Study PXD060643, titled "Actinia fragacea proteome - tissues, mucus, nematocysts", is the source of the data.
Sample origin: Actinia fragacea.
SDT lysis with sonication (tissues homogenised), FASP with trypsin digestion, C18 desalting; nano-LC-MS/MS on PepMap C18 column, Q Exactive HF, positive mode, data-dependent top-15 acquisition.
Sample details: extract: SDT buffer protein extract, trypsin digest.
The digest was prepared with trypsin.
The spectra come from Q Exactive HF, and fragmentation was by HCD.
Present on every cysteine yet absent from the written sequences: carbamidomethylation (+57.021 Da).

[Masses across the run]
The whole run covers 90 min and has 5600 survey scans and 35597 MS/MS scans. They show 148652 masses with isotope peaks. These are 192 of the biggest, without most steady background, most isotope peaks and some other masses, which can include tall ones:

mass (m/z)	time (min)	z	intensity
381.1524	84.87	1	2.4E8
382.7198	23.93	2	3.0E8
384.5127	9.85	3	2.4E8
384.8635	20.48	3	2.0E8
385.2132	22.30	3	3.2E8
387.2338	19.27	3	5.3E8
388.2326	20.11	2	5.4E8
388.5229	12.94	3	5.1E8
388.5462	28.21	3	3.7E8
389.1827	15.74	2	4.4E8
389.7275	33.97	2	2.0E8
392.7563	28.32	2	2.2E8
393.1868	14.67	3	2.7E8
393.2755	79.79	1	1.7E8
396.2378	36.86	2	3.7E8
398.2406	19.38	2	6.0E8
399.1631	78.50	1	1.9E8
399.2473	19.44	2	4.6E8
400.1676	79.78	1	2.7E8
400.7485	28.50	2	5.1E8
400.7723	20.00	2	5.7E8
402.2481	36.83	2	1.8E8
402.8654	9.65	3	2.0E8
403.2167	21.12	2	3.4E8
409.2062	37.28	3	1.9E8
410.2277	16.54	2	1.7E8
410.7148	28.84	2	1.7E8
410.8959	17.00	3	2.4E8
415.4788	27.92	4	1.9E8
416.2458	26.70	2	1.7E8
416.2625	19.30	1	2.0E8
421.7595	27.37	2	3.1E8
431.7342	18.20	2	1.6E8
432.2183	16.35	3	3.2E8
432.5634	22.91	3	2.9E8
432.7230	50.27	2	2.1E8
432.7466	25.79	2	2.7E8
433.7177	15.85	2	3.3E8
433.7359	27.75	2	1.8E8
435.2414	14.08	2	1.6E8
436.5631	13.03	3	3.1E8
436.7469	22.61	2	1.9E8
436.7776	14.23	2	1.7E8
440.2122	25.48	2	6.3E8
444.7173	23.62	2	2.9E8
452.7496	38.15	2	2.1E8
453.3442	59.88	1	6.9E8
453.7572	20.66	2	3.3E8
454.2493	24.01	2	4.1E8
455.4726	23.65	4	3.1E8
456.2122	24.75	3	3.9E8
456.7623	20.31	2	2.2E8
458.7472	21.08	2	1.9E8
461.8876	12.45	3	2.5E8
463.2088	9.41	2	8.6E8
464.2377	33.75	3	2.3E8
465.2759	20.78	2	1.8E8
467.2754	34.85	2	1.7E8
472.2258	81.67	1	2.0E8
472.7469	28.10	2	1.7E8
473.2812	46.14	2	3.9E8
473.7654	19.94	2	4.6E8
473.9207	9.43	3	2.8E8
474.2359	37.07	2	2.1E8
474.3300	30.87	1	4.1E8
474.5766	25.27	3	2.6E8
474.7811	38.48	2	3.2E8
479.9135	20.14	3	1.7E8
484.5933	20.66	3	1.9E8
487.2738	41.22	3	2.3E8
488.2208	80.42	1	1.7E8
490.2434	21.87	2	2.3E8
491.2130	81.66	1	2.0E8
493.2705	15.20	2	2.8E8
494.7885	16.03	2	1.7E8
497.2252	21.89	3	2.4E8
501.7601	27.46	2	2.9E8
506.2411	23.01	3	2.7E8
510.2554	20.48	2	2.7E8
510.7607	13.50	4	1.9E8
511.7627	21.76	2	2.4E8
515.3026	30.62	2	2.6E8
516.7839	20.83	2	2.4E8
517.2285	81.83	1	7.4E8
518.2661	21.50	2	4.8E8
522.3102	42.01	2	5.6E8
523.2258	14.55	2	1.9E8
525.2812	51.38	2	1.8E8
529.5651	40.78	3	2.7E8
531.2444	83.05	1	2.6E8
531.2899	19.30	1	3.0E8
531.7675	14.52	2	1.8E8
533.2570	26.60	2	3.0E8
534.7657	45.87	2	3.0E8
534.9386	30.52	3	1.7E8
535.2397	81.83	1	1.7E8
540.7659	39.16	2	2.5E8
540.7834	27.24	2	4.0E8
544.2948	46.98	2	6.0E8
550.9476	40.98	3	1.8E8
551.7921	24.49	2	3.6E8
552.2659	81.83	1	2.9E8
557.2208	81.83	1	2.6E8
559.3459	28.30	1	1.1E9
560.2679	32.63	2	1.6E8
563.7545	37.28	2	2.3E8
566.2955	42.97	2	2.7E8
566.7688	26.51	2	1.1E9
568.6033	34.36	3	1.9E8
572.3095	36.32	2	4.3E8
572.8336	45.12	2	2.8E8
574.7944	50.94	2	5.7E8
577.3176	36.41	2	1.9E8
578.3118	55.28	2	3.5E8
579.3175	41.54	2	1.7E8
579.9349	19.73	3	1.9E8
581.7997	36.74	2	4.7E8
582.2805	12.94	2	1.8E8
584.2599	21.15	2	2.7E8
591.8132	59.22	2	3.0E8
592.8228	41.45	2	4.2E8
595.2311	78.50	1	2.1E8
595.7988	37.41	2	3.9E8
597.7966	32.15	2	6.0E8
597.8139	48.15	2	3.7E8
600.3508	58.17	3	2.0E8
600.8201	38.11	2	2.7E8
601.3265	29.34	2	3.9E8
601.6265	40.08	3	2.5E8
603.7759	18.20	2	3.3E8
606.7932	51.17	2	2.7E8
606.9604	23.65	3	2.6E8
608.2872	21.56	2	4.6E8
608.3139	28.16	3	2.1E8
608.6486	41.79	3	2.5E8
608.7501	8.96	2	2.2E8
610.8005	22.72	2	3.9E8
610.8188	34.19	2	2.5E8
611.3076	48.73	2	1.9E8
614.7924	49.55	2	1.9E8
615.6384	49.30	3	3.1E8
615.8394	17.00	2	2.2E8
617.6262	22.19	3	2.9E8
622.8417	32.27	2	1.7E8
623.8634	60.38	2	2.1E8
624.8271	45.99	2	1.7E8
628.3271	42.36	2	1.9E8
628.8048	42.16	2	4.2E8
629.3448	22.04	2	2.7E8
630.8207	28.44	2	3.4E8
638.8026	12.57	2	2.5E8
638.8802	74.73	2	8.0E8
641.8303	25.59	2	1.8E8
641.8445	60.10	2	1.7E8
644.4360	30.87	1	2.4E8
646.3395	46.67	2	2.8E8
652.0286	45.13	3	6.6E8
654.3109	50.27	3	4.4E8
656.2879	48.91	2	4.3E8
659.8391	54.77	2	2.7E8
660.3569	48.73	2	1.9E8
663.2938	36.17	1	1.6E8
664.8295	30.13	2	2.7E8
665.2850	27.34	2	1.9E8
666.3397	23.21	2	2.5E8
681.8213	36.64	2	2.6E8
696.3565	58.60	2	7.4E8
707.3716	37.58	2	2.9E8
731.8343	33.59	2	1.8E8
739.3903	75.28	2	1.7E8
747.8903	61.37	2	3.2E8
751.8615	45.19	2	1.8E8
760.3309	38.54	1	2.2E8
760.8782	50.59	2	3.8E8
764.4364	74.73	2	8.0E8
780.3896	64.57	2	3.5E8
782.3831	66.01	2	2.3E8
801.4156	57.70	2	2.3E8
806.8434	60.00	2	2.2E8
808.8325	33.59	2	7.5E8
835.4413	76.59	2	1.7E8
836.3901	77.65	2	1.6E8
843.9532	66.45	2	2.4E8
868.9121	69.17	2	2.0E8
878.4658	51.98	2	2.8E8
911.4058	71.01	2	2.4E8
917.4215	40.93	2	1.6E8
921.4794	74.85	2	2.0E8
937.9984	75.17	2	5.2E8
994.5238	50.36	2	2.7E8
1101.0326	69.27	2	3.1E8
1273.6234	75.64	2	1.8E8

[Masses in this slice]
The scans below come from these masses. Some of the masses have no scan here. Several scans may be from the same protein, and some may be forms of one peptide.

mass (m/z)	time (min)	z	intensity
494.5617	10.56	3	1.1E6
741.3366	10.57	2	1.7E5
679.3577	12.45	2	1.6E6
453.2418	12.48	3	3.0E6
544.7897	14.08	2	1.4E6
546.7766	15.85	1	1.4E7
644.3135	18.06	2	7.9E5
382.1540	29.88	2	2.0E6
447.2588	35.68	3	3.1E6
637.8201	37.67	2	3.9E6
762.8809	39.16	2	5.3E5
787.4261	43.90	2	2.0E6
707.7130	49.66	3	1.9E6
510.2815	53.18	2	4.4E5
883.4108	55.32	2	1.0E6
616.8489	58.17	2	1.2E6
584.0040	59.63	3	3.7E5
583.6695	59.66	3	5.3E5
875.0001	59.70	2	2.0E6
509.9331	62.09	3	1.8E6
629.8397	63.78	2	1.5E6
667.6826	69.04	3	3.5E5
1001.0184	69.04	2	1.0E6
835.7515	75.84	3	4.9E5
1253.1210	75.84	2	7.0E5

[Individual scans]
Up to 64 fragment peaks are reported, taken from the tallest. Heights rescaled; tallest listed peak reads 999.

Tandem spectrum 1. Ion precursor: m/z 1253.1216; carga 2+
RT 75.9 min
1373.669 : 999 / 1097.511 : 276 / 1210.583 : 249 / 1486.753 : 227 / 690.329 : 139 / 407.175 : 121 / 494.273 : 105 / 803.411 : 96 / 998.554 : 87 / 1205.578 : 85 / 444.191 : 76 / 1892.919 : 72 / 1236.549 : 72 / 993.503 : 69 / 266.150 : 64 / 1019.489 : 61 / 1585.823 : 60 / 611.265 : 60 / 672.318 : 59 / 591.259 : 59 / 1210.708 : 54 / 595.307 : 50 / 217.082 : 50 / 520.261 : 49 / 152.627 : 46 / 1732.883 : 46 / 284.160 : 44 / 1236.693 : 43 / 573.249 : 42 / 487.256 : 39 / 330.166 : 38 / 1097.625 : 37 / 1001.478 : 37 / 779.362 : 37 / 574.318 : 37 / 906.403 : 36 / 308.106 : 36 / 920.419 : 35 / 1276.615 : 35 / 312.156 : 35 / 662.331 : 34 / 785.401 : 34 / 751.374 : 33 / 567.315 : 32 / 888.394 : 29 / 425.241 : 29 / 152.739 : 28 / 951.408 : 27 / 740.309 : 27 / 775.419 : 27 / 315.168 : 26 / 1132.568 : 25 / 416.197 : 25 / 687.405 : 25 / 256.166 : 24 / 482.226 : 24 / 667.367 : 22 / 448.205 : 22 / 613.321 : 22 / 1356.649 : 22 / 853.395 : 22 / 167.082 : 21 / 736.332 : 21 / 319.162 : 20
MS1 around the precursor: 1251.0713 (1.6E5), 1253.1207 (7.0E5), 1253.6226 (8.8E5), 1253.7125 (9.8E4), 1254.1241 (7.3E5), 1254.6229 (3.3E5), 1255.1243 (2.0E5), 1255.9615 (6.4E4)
Shortlist:
- SEIPSVCFVIPAPDLEAADFATR | almost certain
Ion assignments: 217.082 (b2); 266.150 (internal PAP); 284.160 (internal PSV); 308.106 (internal CF); 312.156 (b3-H2O); 330.166 (b3); 407.175 (internal VCF); 444.191 (internal PSVC); 494.273 (y4); 520.261 (internal CFVI); 591.259 (internal PSVCF); 595.307 (b6-H2O); 613.321 (b6); 662.331 (y6-H2O); 690.329 (internal PSVCFV); 751.374 (y7); 920.419 (b8); 993.503 (y9); 1001.478 (b9-H2O); 1019.489 (b9); 1132.568 (b10); 1205.578 (y11); 1276.615 (y12); 1356.649 (y13-NH3); 1373.669 (y13); 1486.753 (y14); 1585.823 (y15); 1732.883 (y16); 1892.919 (y17)

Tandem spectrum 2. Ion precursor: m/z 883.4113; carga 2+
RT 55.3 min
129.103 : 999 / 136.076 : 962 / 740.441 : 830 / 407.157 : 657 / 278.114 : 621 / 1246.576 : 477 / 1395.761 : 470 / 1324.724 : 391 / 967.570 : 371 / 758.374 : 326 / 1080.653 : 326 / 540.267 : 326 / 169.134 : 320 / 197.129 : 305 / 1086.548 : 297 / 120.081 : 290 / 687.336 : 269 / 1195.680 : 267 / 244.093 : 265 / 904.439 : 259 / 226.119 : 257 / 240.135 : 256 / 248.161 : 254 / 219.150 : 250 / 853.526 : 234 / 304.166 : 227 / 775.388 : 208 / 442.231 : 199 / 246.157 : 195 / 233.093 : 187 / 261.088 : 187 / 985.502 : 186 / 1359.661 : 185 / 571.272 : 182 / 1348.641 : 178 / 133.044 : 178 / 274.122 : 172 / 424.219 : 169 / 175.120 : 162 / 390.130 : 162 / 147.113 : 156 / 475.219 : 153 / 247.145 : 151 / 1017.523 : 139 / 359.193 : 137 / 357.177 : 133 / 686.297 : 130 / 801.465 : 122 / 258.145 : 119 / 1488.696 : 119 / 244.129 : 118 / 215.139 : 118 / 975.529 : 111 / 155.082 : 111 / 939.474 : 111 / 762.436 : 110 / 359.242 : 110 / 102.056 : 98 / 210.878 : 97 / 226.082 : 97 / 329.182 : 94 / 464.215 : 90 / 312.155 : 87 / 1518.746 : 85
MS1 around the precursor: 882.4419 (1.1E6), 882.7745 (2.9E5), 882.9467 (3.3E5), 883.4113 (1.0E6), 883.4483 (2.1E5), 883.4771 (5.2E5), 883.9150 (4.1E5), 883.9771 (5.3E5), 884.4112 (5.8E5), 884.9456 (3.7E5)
Shortlist:
- YNELCTNIAFYETK | almost certain
Ion assignments: 102.056 (Imm-E); 120.081 (Imm-F); 129.103 (y1-H2O); 133.044 (Imm-C(cam)); 136.076 (Imm-Y); 147.113 (y1); 248.161 (y2); 261.088 (b2-NH3); 278.114 (b2); 329.182 (internal TNI); 357.177 (internal NEL); 359.193 (y3-H2O); 390.130 (b3-NH3); 407.157 (b3); 540.267 (y4); 687.336 (y5); 758.374 (y6); 985.502 (y8); 1086.548 (y9); 1246.576 (y10); 1359.661 (y11); 1488.696 (y12)

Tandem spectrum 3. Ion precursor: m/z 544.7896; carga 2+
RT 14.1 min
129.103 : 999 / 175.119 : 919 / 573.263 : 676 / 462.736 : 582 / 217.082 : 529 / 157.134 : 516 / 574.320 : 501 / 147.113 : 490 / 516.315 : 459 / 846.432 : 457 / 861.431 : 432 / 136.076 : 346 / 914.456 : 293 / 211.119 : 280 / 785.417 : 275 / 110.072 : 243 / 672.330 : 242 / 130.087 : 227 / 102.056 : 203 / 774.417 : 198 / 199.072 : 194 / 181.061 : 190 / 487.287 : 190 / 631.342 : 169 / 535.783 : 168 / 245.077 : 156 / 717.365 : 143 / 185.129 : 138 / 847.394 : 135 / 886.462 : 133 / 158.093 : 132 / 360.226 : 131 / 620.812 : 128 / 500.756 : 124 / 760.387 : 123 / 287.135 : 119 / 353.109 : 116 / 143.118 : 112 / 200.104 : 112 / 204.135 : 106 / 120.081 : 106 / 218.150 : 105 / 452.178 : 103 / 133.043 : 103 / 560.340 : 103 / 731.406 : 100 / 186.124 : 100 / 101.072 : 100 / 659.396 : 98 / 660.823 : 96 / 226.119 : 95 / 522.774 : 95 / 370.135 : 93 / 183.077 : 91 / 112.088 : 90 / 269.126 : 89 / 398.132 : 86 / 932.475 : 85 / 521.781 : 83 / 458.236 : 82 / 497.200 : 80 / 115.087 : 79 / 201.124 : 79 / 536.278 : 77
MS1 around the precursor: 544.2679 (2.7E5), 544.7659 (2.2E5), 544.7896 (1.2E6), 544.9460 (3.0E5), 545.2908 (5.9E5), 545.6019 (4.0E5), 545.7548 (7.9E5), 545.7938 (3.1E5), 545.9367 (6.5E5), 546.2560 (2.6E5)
Shortlist:
- ARTEDVLER | almost certain
Ion assignments: 102.056 (Imm-E); 112.088 (Imm-R-NH3); 158.093 (y1-NH3); 175.119 (y1); 211.119 (b2-NH3); 287.135 (b5 2+); 458.236 (b4); 500.756 (y8-NH3 2+); 516.315 (y4); 535.783 (p-H2O 2+); 536.278 (p-NH3 2+); 573.263 (b5); 631.342 (y5); 672.330 (b6); 760.387 (y6); 785.417 (b7); 861.431 (y7); 886.462 (a8); 914.456 (b8)

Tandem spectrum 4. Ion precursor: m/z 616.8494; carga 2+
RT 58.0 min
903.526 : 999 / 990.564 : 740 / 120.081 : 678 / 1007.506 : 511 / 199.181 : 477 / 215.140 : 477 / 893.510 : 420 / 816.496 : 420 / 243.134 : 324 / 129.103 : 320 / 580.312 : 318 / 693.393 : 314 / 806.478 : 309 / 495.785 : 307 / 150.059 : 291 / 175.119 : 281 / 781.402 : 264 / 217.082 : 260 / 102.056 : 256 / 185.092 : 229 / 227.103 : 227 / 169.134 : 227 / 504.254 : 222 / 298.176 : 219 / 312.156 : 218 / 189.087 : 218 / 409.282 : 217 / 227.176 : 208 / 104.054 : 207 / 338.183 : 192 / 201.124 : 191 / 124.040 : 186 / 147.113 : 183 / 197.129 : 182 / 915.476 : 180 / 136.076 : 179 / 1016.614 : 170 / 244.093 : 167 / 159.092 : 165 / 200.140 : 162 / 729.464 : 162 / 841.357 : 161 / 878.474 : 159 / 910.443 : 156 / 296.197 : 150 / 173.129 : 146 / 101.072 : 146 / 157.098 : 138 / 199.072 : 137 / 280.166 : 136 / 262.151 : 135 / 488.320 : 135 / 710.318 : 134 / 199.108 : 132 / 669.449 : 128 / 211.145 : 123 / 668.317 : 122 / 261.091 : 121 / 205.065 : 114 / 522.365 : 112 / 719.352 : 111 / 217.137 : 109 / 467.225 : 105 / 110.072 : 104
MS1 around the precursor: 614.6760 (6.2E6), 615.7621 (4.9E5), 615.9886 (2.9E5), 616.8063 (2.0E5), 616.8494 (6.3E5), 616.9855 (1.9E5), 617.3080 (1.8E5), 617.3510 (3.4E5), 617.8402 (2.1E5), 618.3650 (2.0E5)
Shortlist:
- DTISSLQLLSR | almost certain
Ion assignments: 101.072 (Imm-Q); 175.119 (y1); 189.087 (a2); 199.072 (b2-H2O); 217.082 (b2); 262.151 (y2); 312.156 (b3-H2O); 488.320 (y4); 729.464 (y6); 816.496 (y7); 903.526 (y8); 1016.614 (y9)

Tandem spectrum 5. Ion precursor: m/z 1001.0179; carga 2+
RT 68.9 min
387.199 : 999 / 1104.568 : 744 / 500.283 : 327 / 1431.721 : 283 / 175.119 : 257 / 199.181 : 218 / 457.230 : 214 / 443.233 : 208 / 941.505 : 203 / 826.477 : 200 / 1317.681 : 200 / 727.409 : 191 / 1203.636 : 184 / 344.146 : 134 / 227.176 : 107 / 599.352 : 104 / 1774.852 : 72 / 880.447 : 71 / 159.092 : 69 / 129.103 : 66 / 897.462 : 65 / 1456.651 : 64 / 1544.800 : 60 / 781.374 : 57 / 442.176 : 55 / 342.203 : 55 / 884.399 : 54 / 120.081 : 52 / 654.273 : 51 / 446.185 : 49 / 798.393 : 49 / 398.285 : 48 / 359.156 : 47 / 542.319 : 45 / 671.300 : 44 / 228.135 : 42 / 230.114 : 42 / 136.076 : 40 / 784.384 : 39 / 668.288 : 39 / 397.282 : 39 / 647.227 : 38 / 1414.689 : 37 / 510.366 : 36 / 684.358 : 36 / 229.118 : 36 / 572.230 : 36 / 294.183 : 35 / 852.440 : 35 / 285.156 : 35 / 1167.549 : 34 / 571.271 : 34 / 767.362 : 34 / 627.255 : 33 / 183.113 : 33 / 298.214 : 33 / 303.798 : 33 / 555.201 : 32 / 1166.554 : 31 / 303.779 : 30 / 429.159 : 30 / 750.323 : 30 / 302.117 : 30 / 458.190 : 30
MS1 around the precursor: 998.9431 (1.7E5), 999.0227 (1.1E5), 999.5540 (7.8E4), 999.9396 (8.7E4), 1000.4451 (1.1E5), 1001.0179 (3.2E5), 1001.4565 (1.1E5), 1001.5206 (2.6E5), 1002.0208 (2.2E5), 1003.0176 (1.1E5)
Shortlist:
- LIDDLNNVYDVQVIPDR | almost certain
Ion assignments: 136.076 (Imm-Y); 175.119 (y1); 199.181 (a2); 227.176 (b2); 228.135 (internal LN); 229.118 (internal ID); 342.203 (b3); 344.146 (internal IDD); 387.199 (y3); 457.230 (b4); 458.190 (internal DDLN); 500.283 (y4); 599.352 (y5); 684.358 (b6); 727.409 (y6); 781.374 (b7-NH3); 798.393 (b7); 826.477 (y7); 880.447 (b8-NH3); 897.462 (b8); 941.505 (y8); 1104.568 (y9); 1203.636 (y10); 1317.681 (y11); 1414.689 (y12-NH3); 1431.721 (y12); 1544.800 (y13); 1774.852 (y15)

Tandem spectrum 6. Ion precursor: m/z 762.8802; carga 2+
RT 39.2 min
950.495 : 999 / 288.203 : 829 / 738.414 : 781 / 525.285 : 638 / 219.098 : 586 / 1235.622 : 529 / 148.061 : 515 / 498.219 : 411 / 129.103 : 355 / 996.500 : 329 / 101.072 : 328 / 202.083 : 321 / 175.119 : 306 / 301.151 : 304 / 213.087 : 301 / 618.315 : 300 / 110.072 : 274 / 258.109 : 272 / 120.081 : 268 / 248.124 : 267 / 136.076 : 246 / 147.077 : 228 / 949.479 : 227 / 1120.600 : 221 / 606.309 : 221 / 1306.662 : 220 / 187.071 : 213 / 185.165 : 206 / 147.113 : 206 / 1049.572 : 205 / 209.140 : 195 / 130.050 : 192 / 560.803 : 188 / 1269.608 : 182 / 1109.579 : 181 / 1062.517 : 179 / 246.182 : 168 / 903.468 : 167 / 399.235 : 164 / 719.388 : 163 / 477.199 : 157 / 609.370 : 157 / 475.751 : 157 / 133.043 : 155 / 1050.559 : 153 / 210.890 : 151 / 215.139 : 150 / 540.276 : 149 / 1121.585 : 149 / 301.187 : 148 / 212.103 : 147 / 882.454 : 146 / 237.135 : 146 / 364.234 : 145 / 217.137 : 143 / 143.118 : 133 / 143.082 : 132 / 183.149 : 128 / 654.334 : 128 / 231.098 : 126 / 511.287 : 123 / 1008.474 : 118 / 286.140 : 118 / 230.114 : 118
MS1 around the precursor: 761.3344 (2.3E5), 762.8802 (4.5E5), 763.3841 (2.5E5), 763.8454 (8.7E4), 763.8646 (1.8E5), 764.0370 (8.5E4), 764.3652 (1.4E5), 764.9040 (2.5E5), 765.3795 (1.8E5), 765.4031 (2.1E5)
Shortlist:
- LERPIEPDVADAAE | almost certain
Ion assignments: 130.050 (y1-H2O); 148.061 (y1); 215.139 (a2); 219.098 (y2); 258.109 (internal ADA); 286.140 (internal DVA); 399.235 (b3); 475.751 (b8 2+); 498.219 (internal PDVAD); 525.285 (b9 2+); 560.803 (b10 2+); 609.370 (b5); 618.315 (b11 2+); 738.414 (b6); 950.495 (b8); 1049.572 (b9); 1120.600 (b10); 1235.622 (b11); 1306.662 (b12)

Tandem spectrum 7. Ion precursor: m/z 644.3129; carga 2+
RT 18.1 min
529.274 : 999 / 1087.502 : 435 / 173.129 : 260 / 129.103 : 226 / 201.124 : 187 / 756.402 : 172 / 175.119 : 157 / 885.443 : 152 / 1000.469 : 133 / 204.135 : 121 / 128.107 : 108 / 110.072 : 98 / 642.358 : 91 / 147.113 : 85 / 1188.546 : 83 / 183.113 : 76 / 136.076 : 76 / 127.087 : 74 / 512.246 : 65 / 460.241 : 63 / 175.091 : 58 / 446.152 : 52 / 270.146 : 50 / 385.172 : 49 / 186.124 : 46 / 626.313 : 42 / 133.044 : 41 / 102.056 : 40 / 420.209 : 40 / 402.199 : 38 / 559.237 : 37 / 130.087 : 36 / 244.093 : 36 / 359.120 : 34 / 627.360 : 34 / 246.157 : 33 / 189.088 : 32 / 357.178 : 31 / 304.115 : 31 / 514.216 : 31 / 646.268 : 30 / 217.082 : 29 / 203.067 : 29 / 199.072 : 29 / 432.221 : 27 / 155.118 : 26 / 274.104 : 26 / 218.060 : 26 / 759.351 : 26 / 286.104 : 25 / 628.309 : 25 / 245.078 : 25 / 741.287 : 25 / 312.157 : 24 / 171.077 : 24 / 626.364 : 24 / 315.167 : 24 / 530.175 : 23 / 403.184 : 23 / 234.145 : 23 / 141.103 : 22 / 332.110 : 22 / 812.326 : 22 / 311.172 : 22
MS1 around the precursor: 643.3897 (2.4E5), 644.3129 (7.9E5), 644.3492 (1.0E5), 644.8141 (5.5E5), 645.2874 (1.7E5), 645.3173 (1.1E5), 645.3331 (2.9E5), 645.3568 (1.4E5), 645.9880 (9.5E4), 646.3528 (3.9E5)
Shortlist:
- VTSDENIPQER | almost certain
Ion assignments: 102.056 (Imm-E); 171.077 (internal TS-H2O); 173.129 (a2); 175.119 (y1); 183.113 (b2-H2O); 189.088 (internal TS); 201.124 (b2); 203.067 (internal SD); 217.082 (internal DE-CO); 244.093 (internal EN); 245.078 (internal DE); 270.146 (b3-H2O); 286.104 (internal TSD-H2O); 304.115 (internal TSD); 332.110 (internal SDE); 357.178 (internal ENI); 359.120 (internal DEN); 385.172 (b4-H2O); 403.184 (b4); 432.221 (y3); 446.152 (internal SDEN); 512.246 (y4-NH3); 514.216 (b5-H2O); 529.274 (y4); 642.358 (y5); 646.268 (b6); 756.402 (y6); 759.351 (b7); 885.443 (y7); 1000.469 (y8); 1087.502 (y9); 1188.546 (y10)

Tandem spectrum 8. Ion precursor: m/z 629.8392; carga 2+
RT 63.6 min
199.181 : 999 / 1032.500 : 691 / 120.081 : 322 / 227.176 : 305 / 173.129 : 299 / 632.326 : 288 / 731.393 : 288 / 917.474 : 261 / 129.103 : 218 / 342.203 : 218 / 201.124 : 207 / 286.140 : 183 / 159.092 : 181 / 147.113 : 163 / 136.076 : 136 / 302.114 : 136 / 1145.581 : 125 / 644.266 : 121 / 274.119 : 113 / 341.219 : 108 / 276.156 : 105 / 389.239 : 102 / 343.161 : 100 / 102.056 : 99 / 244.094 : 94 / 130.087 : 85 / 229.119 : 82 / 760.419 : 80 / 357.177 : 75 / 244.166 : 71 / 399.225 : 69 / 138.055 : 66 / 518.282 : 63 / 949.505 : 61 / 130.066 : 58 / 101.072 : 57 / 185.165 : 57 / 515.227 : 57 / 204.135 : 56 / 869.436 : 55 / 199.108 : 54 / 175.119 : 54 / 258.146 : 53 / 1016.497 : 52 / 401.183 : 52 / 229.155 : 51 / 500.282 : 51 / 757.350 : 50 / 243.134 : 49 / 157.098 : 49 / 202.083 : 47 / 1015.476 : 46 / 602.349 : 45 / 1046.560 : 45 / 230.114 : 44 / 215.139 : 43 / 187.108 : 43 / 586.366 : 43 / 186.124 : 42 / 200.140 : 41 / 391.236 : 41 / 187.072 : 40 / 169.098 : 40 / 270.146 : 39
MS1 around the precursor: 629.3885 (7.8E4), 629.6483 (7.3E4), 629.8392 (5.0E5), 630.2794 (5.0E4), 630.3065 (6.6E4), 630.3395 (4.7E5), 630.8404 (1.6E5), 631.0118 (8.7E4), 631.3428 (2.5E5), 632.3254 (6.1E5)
Shortlist:
- LLDWVNEIEK | almost certain
Ion assignments: 102.056 (Imm-E); 129.103 (y1-H2O); 130.087 (y1-NH3); 147.113 (y1); 159.092 (Imm-W); 199.181 (a2); 201.124 (internal LD-CO); 215.139 (internal EI-CO); 227.176 (b2); 229.119 (internal LD); 243.134 (internal EI); 244.094 (internal NE); 258.146 (y2-H2O); 274.119 (internal DW-CO); 276.156 (y2); 302.114 (internal DW); 342.203 (b3); 343.161 (internal VNE); 357.177 (internal NEI); 389.239 (y3); 401.183 (internal DWV); 515.227 (internal DWVN); 518.282 (y4); 632.326 (y5); 731.393 (y6); 917.474 (y7); 1015.476 (y8-NH3); 1032.500 (y8); 1145.581 (y9)

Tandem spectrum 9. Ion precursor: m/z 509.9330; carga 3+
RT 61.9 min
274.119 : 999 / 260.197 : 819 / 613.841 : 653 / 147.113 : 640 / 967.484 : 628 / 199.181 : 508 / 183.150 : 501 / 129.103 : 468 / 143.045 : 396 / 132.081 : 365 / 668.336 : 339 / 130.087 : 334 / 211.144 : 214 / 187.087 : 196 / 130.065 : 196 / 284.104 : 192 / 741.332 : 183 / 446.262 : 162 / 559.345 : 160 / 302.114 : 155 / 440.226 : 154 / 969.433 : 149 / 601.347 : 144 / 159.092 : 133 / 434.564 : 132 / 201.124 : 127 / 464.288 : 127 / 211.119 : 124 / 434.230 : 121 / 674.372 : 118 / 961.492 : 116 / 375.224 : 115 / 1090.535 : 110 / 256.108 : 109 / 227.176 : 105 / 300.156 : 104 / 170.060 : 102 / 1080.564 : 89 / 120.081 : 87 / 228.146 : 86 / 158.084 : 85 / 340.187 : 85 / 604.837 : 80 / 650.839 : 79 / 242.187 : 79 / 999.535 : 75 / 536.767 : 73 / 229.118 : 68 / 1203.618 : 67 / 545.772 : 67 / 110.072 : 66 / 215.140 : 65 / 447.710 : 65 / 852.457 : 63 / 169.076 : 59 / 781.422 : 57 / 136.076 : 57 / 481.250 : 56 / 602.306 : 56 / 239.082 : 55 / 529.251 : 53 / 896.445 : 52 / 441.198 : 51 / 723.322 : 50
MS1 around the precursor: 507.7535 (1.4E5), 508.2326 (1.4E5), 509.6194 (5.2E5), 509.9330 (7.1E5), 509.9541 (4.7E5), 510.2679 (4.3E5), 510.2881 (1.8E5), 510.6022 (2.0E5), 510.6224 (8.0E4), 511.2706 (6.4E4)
Shortlist:
- DWARPDLDLADLK | almost certain
Ion assignments: 129.103 (y1-H2O); 130.087 (y1-NH3); 147.113 (y1); 159.092 (Imm-W); 201.124 (internal DL-CO); 228.146 (internal AR); 229.118 (internal DL); 242.187 (y2-H2O); 260.197 (y2); 274.119 (a2); 284.104 (b2-H2O); 300.156 (internal DLA); 302.114 (b2); 375.224 (y3); 440.226 (internal ARPD); 441.198 (internal PDLD); 446.262 (y4); 529.251 (b4); 559.345 (y5); 604.837 (y11-H2O 2+); 613.841 (y11 2+); 674.372 (y6); 723.322 (b6-H2O); 741.332 (b6); 999.535 (y9)
Likely also present: LLPLESCIHGFLK [z=3] - 227.176 (b2); 464.288 (y4); 601.347 (y5); 961.492 (y8); 1090.535 (y9); 1203.618 (y10)

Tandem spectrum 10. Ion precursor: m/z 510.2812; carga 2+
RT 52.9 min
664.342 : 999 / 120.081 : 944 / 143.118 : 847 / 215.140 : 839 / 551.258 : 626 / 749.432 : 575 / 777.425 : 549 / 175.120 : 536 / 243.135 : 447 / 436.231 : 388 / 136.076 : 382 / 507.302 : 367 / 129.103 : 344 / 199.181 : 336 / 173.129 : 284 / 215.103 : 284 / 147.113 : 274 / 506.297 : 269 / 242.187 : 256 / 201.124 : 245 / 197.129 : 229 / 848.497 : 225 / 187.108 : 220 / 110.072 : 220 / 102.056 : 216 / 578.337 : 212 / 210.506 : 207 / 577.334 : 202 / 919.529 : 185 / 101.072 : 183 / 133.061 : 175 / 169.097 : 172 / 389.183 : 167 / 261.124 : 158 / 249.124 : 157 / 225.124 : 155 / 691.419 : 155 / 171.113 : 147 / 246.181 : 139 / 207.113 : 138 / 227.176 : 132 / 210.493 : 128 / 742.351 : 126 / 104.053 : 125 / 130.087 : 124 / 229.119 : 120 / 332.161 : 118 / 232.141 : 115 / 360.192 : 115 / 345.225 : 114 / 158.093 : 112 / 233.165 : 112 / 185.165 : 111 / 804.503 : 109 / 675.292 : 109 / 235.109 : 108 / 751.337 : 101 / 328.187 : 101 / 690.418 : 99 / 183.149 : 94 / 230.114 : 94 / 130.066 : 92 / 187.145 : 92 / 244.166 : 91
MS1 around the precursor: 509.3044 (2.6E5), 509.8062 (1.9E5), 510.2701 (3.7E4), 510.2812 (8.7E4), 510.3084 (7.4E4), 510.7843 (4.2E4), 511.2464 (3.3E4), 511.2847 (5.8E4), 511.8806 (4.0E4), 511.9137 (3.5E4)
Shortlist:
- ELILDFNR | almost certain
Ion assignments: 102.056 (a1); 120.081 (Imm-F); 158.093 (y1-NH3); 175.120 (y1); 215.140 (a2); 225.124 (b2-H2O); 243.135 (b2); 436.231 (y3); 551.258 (y4); 664.342 (y5); 777.425 (y6)

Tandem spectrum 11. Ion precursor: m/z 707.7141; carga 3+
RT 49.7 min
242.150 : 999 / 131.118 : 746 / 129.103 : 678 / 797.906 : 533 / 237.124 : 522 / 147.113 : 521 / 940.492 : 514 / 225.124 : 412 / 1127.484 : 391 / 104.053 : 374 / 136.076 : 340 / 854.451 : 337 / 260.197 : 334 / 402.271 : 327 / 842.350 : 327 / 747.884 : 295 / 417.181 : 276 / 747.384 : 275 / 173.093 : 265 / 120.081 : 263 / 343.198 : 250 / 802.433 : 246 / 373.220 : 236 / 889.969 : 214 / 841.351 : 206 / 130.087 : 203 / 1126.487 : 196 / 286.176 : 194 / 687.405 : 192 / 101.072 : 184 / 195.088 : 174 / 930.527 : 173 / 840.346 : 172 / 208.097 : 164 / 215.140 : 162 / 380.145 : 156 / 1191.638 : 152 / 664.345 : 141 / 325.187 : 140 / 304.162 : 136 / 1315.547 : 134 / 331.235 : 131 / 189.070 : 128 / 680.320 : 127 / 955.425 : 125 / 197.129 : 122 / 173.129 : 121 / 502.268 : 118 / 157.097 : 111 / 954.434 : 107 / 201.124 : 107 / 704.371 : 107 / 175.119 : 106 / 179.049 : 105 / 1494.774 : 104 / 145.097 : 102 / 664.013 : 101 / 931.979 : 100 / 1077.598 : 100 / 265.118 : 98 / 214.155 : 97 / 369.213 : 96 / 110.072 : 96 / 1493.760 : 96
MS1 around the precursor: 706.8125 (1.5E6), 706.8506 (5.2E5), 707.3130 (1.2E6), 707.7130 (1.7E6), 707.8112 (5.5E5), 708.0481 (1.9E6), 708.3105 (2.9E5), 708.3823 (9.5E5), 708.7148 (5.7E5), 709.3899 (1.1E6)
Shortlist:
- LQTALTSSQNFKDGLDAAIK | almost certain
Ion assignments: 101.072 (Imm-Q); 120.081 (Imm-F); 129.103 (y1-H2O); 130.087 (y1-NH3); 145.097 (internal TA-CO); 147.113 (y1); 173.093 (internal TA); 197.129 (internal LT-H2O); 214.155 (a2); 215.140 (internal LT); 225.124 (b2-NH3); 242.150 (b2); 260.197 (y2); 286.176 (internal TAL); 325.187 (b3-H2O); 331.235 (y3); 343.198 (b3); 402.271 (y4); 687.405 (y7); 747.384 (y14 2+); 747.884 (y14 2+ iso1); 797.906 (y15 2+); 802.433 (b8); 854.451 (y16 2+); 889.969 (y17 2+); 930.527 (y9); 931.979 (y18-NH3 2+); 940.492 (y18 2+); 1077.598 (y10); 1191.638 (y11); 1493.760 (y14); 1494.774 (y14 iso1)

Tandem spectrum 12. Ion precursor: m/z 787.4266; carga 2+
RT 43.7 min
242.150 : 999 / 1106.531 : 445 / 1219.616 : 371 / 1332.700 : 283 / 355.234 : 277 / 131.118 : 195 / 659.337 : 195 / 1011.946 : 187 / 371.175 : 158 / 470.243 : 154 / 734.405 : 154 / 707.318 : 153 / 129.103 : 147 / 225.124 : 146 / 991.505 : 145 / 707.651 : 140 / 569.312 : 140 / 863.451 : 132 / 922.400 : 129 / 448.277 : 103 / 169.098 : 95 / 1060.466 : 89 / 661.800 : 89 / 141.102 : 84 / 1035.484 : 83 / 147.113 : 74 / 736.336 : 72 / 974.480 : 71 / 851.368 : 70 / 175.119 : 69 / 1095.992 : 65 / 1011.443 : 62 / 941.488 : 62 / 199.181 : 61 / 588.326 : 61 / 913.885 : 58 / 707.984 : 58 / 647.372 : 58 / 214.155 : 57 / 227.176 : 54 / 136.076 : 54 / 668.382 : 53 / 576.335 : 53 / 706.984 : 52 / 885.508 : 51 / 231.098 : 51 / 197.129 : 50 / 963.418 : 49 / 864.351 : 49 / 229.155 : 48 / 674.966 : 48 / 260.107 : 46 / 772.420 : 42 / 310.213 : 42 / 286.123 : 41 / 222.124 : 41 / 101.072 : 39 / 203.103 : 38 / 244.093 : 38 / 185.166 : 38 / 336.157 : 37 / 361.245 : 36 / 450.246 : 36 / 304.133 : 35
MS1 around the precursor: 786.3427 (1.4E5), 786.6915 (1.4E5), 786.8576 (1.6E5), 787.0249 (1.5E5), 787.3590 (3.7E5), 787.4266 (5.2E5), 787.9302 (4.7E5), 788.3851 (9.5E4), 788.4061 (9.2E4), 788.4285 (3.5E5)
Shortlist:
- LQILDQESAQSTLK | almost certain
Ion assignments: 101.072 (Imm-Q); 129.103 (y1-H2O); 147.113 (y1); 199.181 (internal IL-CO); 214.155 (a2); 225.124 (b2-NH3); 227.176 (internal IL); 242.150 (b2); 244.093 (internal DQ); 355.234 (b3); 361.245 (y3); 448.277 (y4); 576.335 (y5); 647.372 (y6); 734.405 (y7); 863.451 (y8); 974.480 (y9-NH3); 991.505 (y9); 1106.531 (y10); 1219.616 (y11); 1332.700 (y12)

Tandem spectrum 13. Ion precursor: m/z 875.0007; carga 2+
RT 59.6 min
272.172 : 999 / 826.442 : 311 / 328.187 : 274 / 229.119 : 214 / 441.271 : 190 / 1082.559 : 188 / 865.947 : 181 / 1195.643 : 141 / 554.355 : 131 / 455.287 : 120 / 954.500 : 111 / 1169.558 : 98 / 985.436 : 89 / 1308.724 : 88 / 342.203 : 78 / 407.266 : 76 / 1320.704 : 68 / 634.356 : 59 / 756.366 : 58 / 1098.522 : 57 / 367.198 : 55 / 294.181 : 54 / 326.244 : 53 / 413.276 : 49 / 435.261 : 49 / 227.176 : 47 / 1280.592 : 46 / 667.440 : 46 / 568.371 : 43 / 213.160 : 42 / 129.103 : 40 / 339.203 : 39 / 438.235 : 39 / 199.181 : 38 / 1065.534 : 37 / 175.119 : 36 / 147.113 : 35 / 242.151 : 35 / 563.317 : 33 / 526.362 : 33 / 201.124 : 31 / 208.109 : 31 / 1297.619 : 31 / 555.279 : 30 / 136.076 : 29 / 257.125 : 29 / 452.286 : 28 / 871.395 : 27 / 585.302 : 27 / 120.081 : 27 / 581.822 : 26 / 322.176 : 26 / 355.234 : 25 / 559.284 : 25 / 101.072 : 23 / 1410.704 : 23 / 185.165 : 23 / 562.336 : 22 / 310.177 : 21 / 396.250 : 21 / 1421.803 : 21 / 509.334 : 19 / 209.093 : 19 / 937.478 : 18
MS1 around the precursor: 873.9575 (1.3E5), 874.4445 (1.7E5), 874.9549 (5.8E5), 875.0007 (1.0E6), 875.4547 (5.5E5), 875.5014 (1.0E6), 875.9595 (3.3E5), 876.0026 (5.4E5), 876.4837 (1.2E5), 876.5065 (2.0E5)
Shortlist:
- VEVILIQQPGLTADPR | almost certain
Ion assignments: 101.072 (Imm-Q); 175.119 (y1); 185.165 (internal VI-CO); 199.181 (internal IL-CO); 201.124 (a2); 213.160 (internal VI); 227.176 (internal IL); 229.119 (b2); 242.151 (internal IQ); 257.125 (internal QQ); 272.172 (y2); 310.177 (b3-H2O); 326.244 (internal VIL); 328.187 (b3); 342.203 (internal EVI); 355.234 (internal LIQ); 413.276 (a4); 441.271 (b4); 455.287 (internal EVIL); 526.362 (a5); 554.355 (b5); 555.279 (internal PGLTAD); 559.284 (y5); 667.440 (b6); 826.442 (y8); 937.478 (y9-NH3); 954.500 (y9); 1065.534 (y10-NH3); 1082.559 (y10); 1195.643 (y11); 1308.724 (y12); 1421.803 (y13)

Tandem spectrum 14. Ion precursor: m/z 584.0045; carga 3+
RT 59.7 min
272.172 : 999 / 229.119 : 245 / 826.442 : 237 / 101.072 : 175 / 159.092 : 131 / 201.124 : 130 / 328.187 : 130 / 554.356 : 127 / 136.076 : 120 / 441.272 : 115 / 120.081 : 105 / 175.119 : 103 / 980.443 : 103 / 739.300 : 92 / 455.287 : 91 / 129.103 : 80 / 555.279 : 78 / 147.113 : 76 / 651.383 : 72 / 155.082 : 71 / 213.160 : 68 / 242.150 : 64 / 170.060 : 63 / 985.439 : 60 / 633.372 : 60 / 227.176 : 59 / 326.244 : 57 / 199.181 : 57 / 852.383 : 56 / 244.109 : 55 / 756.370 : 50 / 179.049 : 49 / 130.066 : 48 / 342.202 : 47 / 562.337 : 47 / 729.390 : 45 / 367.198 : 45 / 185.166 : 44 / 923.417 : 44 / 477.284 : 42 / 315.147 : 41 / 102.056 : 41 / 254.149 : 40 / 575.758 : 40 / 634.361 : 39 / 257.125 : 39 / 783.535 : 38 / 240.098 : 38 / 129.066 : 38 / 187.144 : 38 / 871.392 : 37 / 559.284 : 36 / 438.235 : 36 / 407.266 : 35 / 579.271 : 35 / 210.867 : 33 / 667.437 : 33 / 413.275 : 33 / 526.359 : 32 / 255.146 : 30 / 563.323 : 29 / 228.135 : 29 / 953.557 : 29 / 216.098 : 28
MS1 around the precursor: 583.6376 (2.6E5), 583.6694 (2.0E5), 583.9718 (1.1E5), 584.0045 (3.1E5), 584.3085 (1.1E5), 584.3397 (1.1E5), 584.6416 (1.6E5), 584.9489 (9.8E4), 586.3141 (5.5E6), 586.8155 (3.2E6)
Shortlist:
- VEVILIQQPGLTADPR selected as M+1 | almost certain
Ion assignments: 101.072 (Imm-Q); 102.056 (Imm-E); 155.082 (internal PG); 175.119 (y1); 185.166 (internal VI-CO); 199.181 (internal IL-CO); 201.124 (a2); 213.160 (internal VI); 227.176 (internal IL); 229.119 (b2); 242.150 (internal IQ); 255.146 (y2-NH3); 257.125 (internal QQ); 272.172 (y2); 326.244 (internal VIL); 328.187 (b3); 342.202 (internal EVI); 413.275 (a4); 441.272 (b4); 455.287 (internal EVIL); 526.359 (a5); 554.356 (b5); 555.279 (internal PGLTAD); 559.284 (y5); 667.437 (b6); 729.390 (y7); 826.442 (y8)

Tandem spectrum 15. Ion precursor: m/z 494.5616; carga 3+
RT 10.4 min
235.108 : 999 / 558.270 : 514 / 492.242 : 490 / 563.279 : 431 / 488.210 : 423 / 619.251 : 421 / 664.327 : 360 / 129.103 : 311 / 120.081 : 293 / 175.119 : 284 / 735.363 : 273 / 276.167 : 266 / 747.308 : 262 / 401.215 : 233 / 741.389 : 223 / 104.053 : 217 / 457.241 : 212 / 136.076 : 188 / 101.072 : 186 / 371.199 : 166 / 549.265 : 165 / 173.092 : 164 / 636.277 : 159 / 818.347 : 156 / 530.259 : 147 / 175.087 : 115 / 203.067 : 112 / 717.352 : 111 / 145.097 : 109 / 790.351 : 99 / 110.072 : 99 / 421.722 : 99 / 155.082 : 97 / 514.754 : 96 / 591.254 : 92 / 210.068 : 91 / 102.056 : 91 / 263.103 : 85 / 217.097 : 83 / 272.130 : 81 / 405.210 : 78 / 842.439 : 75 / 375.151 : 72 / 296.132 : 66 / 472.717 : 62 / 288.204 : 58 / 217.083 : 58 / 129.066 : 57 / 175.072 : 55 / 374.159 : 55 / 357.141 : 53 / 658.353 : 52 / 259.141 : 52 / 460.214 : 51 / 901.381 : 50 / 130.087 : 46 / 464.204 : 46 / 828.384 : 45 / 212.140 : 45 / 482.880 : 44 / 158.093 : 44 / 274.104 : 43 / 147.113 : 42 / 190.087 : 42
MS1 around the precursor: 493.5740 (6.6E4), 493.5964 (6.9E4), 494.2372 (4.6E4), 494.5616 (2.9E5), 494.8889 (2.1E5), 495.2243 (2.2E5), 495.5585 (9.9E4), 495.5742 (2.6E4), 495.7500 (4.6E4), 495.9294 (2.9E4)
Shortlist:
- SRDEMQATASETR | almost certain
Ion assignments: 101.072 (Imm-Q); 102.056 (Imm-E); 104.053 (Imm-M); 158.093 (y1-NH3); 175.119 (y1); 259.141 (y2-NH3); 276.167 (y2); 374.159 (b6 2+); 405.210 (y3); 460.214 (a4); 488.210 (b4); 492.242 (y4); 563.279 (y5); 591.254 (a5); 619.251 (b5); 664.327 (y6); 717.352 (y7-H2O); 735.363 (y7); 747.308 (b6); 790.351 (a7); 818.347 (b7); 901.381 (b8-H2O)

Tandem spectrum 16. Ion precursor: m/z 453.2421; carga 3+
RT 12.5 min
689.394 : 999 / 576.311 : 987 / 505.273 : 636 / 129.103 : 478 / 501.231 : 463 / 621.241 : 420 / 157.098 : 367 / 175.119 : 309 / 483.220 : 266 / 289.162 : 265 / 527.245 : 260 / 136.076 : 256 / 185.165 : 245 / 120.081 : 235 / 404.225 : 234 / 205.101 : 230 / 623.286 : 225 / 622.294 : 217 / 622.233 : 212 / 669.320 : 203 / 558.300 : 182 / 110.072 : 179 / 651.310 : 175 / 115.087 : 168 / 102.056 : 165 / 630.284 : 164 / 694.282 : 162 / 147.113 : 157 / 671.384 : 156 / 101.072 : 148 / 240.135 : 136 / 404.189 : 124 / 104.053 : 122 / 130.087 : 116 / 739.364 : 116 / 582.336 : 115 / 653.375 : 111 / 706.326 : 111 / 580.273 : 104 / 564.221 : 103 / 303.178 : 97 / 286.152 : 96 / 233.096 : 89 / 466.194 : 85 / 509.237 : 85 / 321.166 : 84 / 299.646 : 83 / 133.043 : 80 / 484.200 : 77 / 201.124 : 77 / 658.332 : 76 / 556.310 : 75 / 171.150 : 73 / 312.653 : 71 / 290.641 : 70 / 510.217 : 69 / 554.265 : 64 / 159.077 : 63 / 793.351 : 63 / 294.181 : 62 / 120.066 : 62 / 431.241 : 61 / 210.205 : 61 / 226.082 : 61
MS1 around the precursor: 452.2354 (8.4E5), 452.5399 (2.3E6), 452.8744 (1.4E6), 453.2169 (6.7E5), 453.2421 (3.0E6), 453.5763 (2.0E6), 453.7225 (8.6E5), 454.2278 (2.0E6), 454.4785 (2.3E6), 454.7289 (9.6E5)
Shortlist:
- EKENPALATTQR | almost certain
Ion assignments: 101.072 (Imm-Q); 102.056 (a1); 175.119 (y1); 240.135 (b2-H2O); 286.152 (y2-NH3); 290.641 (b5-H2O 2+); 299.646 (b5 2+); 303.178 (y2); 404.225 (y3); 483.220 (b4-H2O); 484.200 (b4-NH3); 501.231 (b4); 505.273 (y4); 558.300 (y5-H2O); 576.311 (y5); 580.273 (b5-H2O); 651.310 (b6-H2O); 669.320 (b6); 671.384 (y6-H2O); 689.394 (y6)

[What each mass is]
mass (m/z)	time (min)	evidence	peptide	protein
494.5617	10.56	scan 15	SRDEMQATASETR	Nesprin-1-like (A0A6P8J3K3)
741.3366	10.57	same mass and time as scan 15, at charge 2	SRDEMQATASETR	Nesprin-1-like (A0A6P8J3K3)
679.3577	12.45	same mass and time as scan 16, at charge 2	EKENPALATTQR	Nesprin-1-like (A0A6P8J3K3)
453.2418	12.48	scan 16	EKENPALATTQR	Nesprin-1-like (A0A6P8J3K3)
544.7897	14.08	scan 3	ARTEDVLER	Nesprin-1-like (A0A6P8J3K3)
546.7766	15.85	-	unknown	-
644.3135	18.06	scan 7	VTSDENIPQER	Nesprin-1-like (A0A6P8J3K3)
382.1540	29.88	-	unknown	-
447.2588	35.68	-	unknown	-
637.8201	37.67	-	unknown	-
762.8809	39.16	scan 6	LERPIEPDVADAAE	Nesprin-1-like (A0A6P8J3K3)
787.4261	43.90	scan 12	LQILDQESAQSTLK	Nesprin-1-like (A0A6P8J3K3)
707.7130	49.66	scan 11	LQTALTSSQNFKDGLDAAIK	Nesprin-1-like (A0A6P8J3K3)
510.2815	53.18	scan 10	ELILDFNR	Nesprin-1-like (A0A6P8J3K3)
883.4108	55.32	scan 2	YNELCTNIAFYETK	Nesprin-1-like (A0A6P8J3K3)
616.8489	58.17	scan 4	DTISSLQLLSR	Nesprin-1-like (A0A6P8J3K3)
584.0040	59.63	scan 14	VEVILIQQPGLTADPR selected as M+1	Nesprin-1-like (A0A6P8J3K3)
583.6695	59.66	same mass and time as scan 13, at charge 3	VEVILIQQPGLTADPR	Nesprin-1-like (A0A6P8J3K3)
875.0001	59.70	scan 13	VEVILIQQPGLTADPR	Nesprin-1-like (A0A6P8J3K3)
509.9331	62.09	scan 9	DWARPDLDLADLK	Nesprin-1-like (A0A6P8J3K3)
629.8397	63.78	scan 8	LLDWVNEIEK	Nesprin-1-like (A0A6P8J3K3)
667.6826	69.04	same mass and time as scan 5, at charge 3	LIDDLNNVYDVQVIPDR	Nesprin-1-like (A0A6P8J3K3)
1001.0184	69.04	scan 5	LIDDLNNVYDVQVIPDR	Nesprin-1-like (A0A6P8J3K3)
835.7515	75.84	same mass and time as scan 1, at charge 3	SEIPSVCFVIPAPDLEAADFATR	Nesprin-1-like (A0A6P8J3K3)
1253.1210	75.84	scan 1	SEIPSVCFVIPAPDLEAADFATR	Nesprin-1-like (A0A6P8J3K3)

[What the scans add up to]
- Scans 1, 2, 3, 4, 5, 6, 7, 8, 9, 10, 11, 12, 13, 14, 15 and 16: 15 peptides of Nesprin-1-like (LOC116308019, A0A6P8J3K3, Actinia tenebrosa). These scans cover residues 315-322, 515-528, 569-579, 744-756, 842-858, 880-890, 948-970, 1077-1090, 1198-1213, 1253-1261, 1379-1403, 1448-1457 and 1771-1804 of its 13081 residues.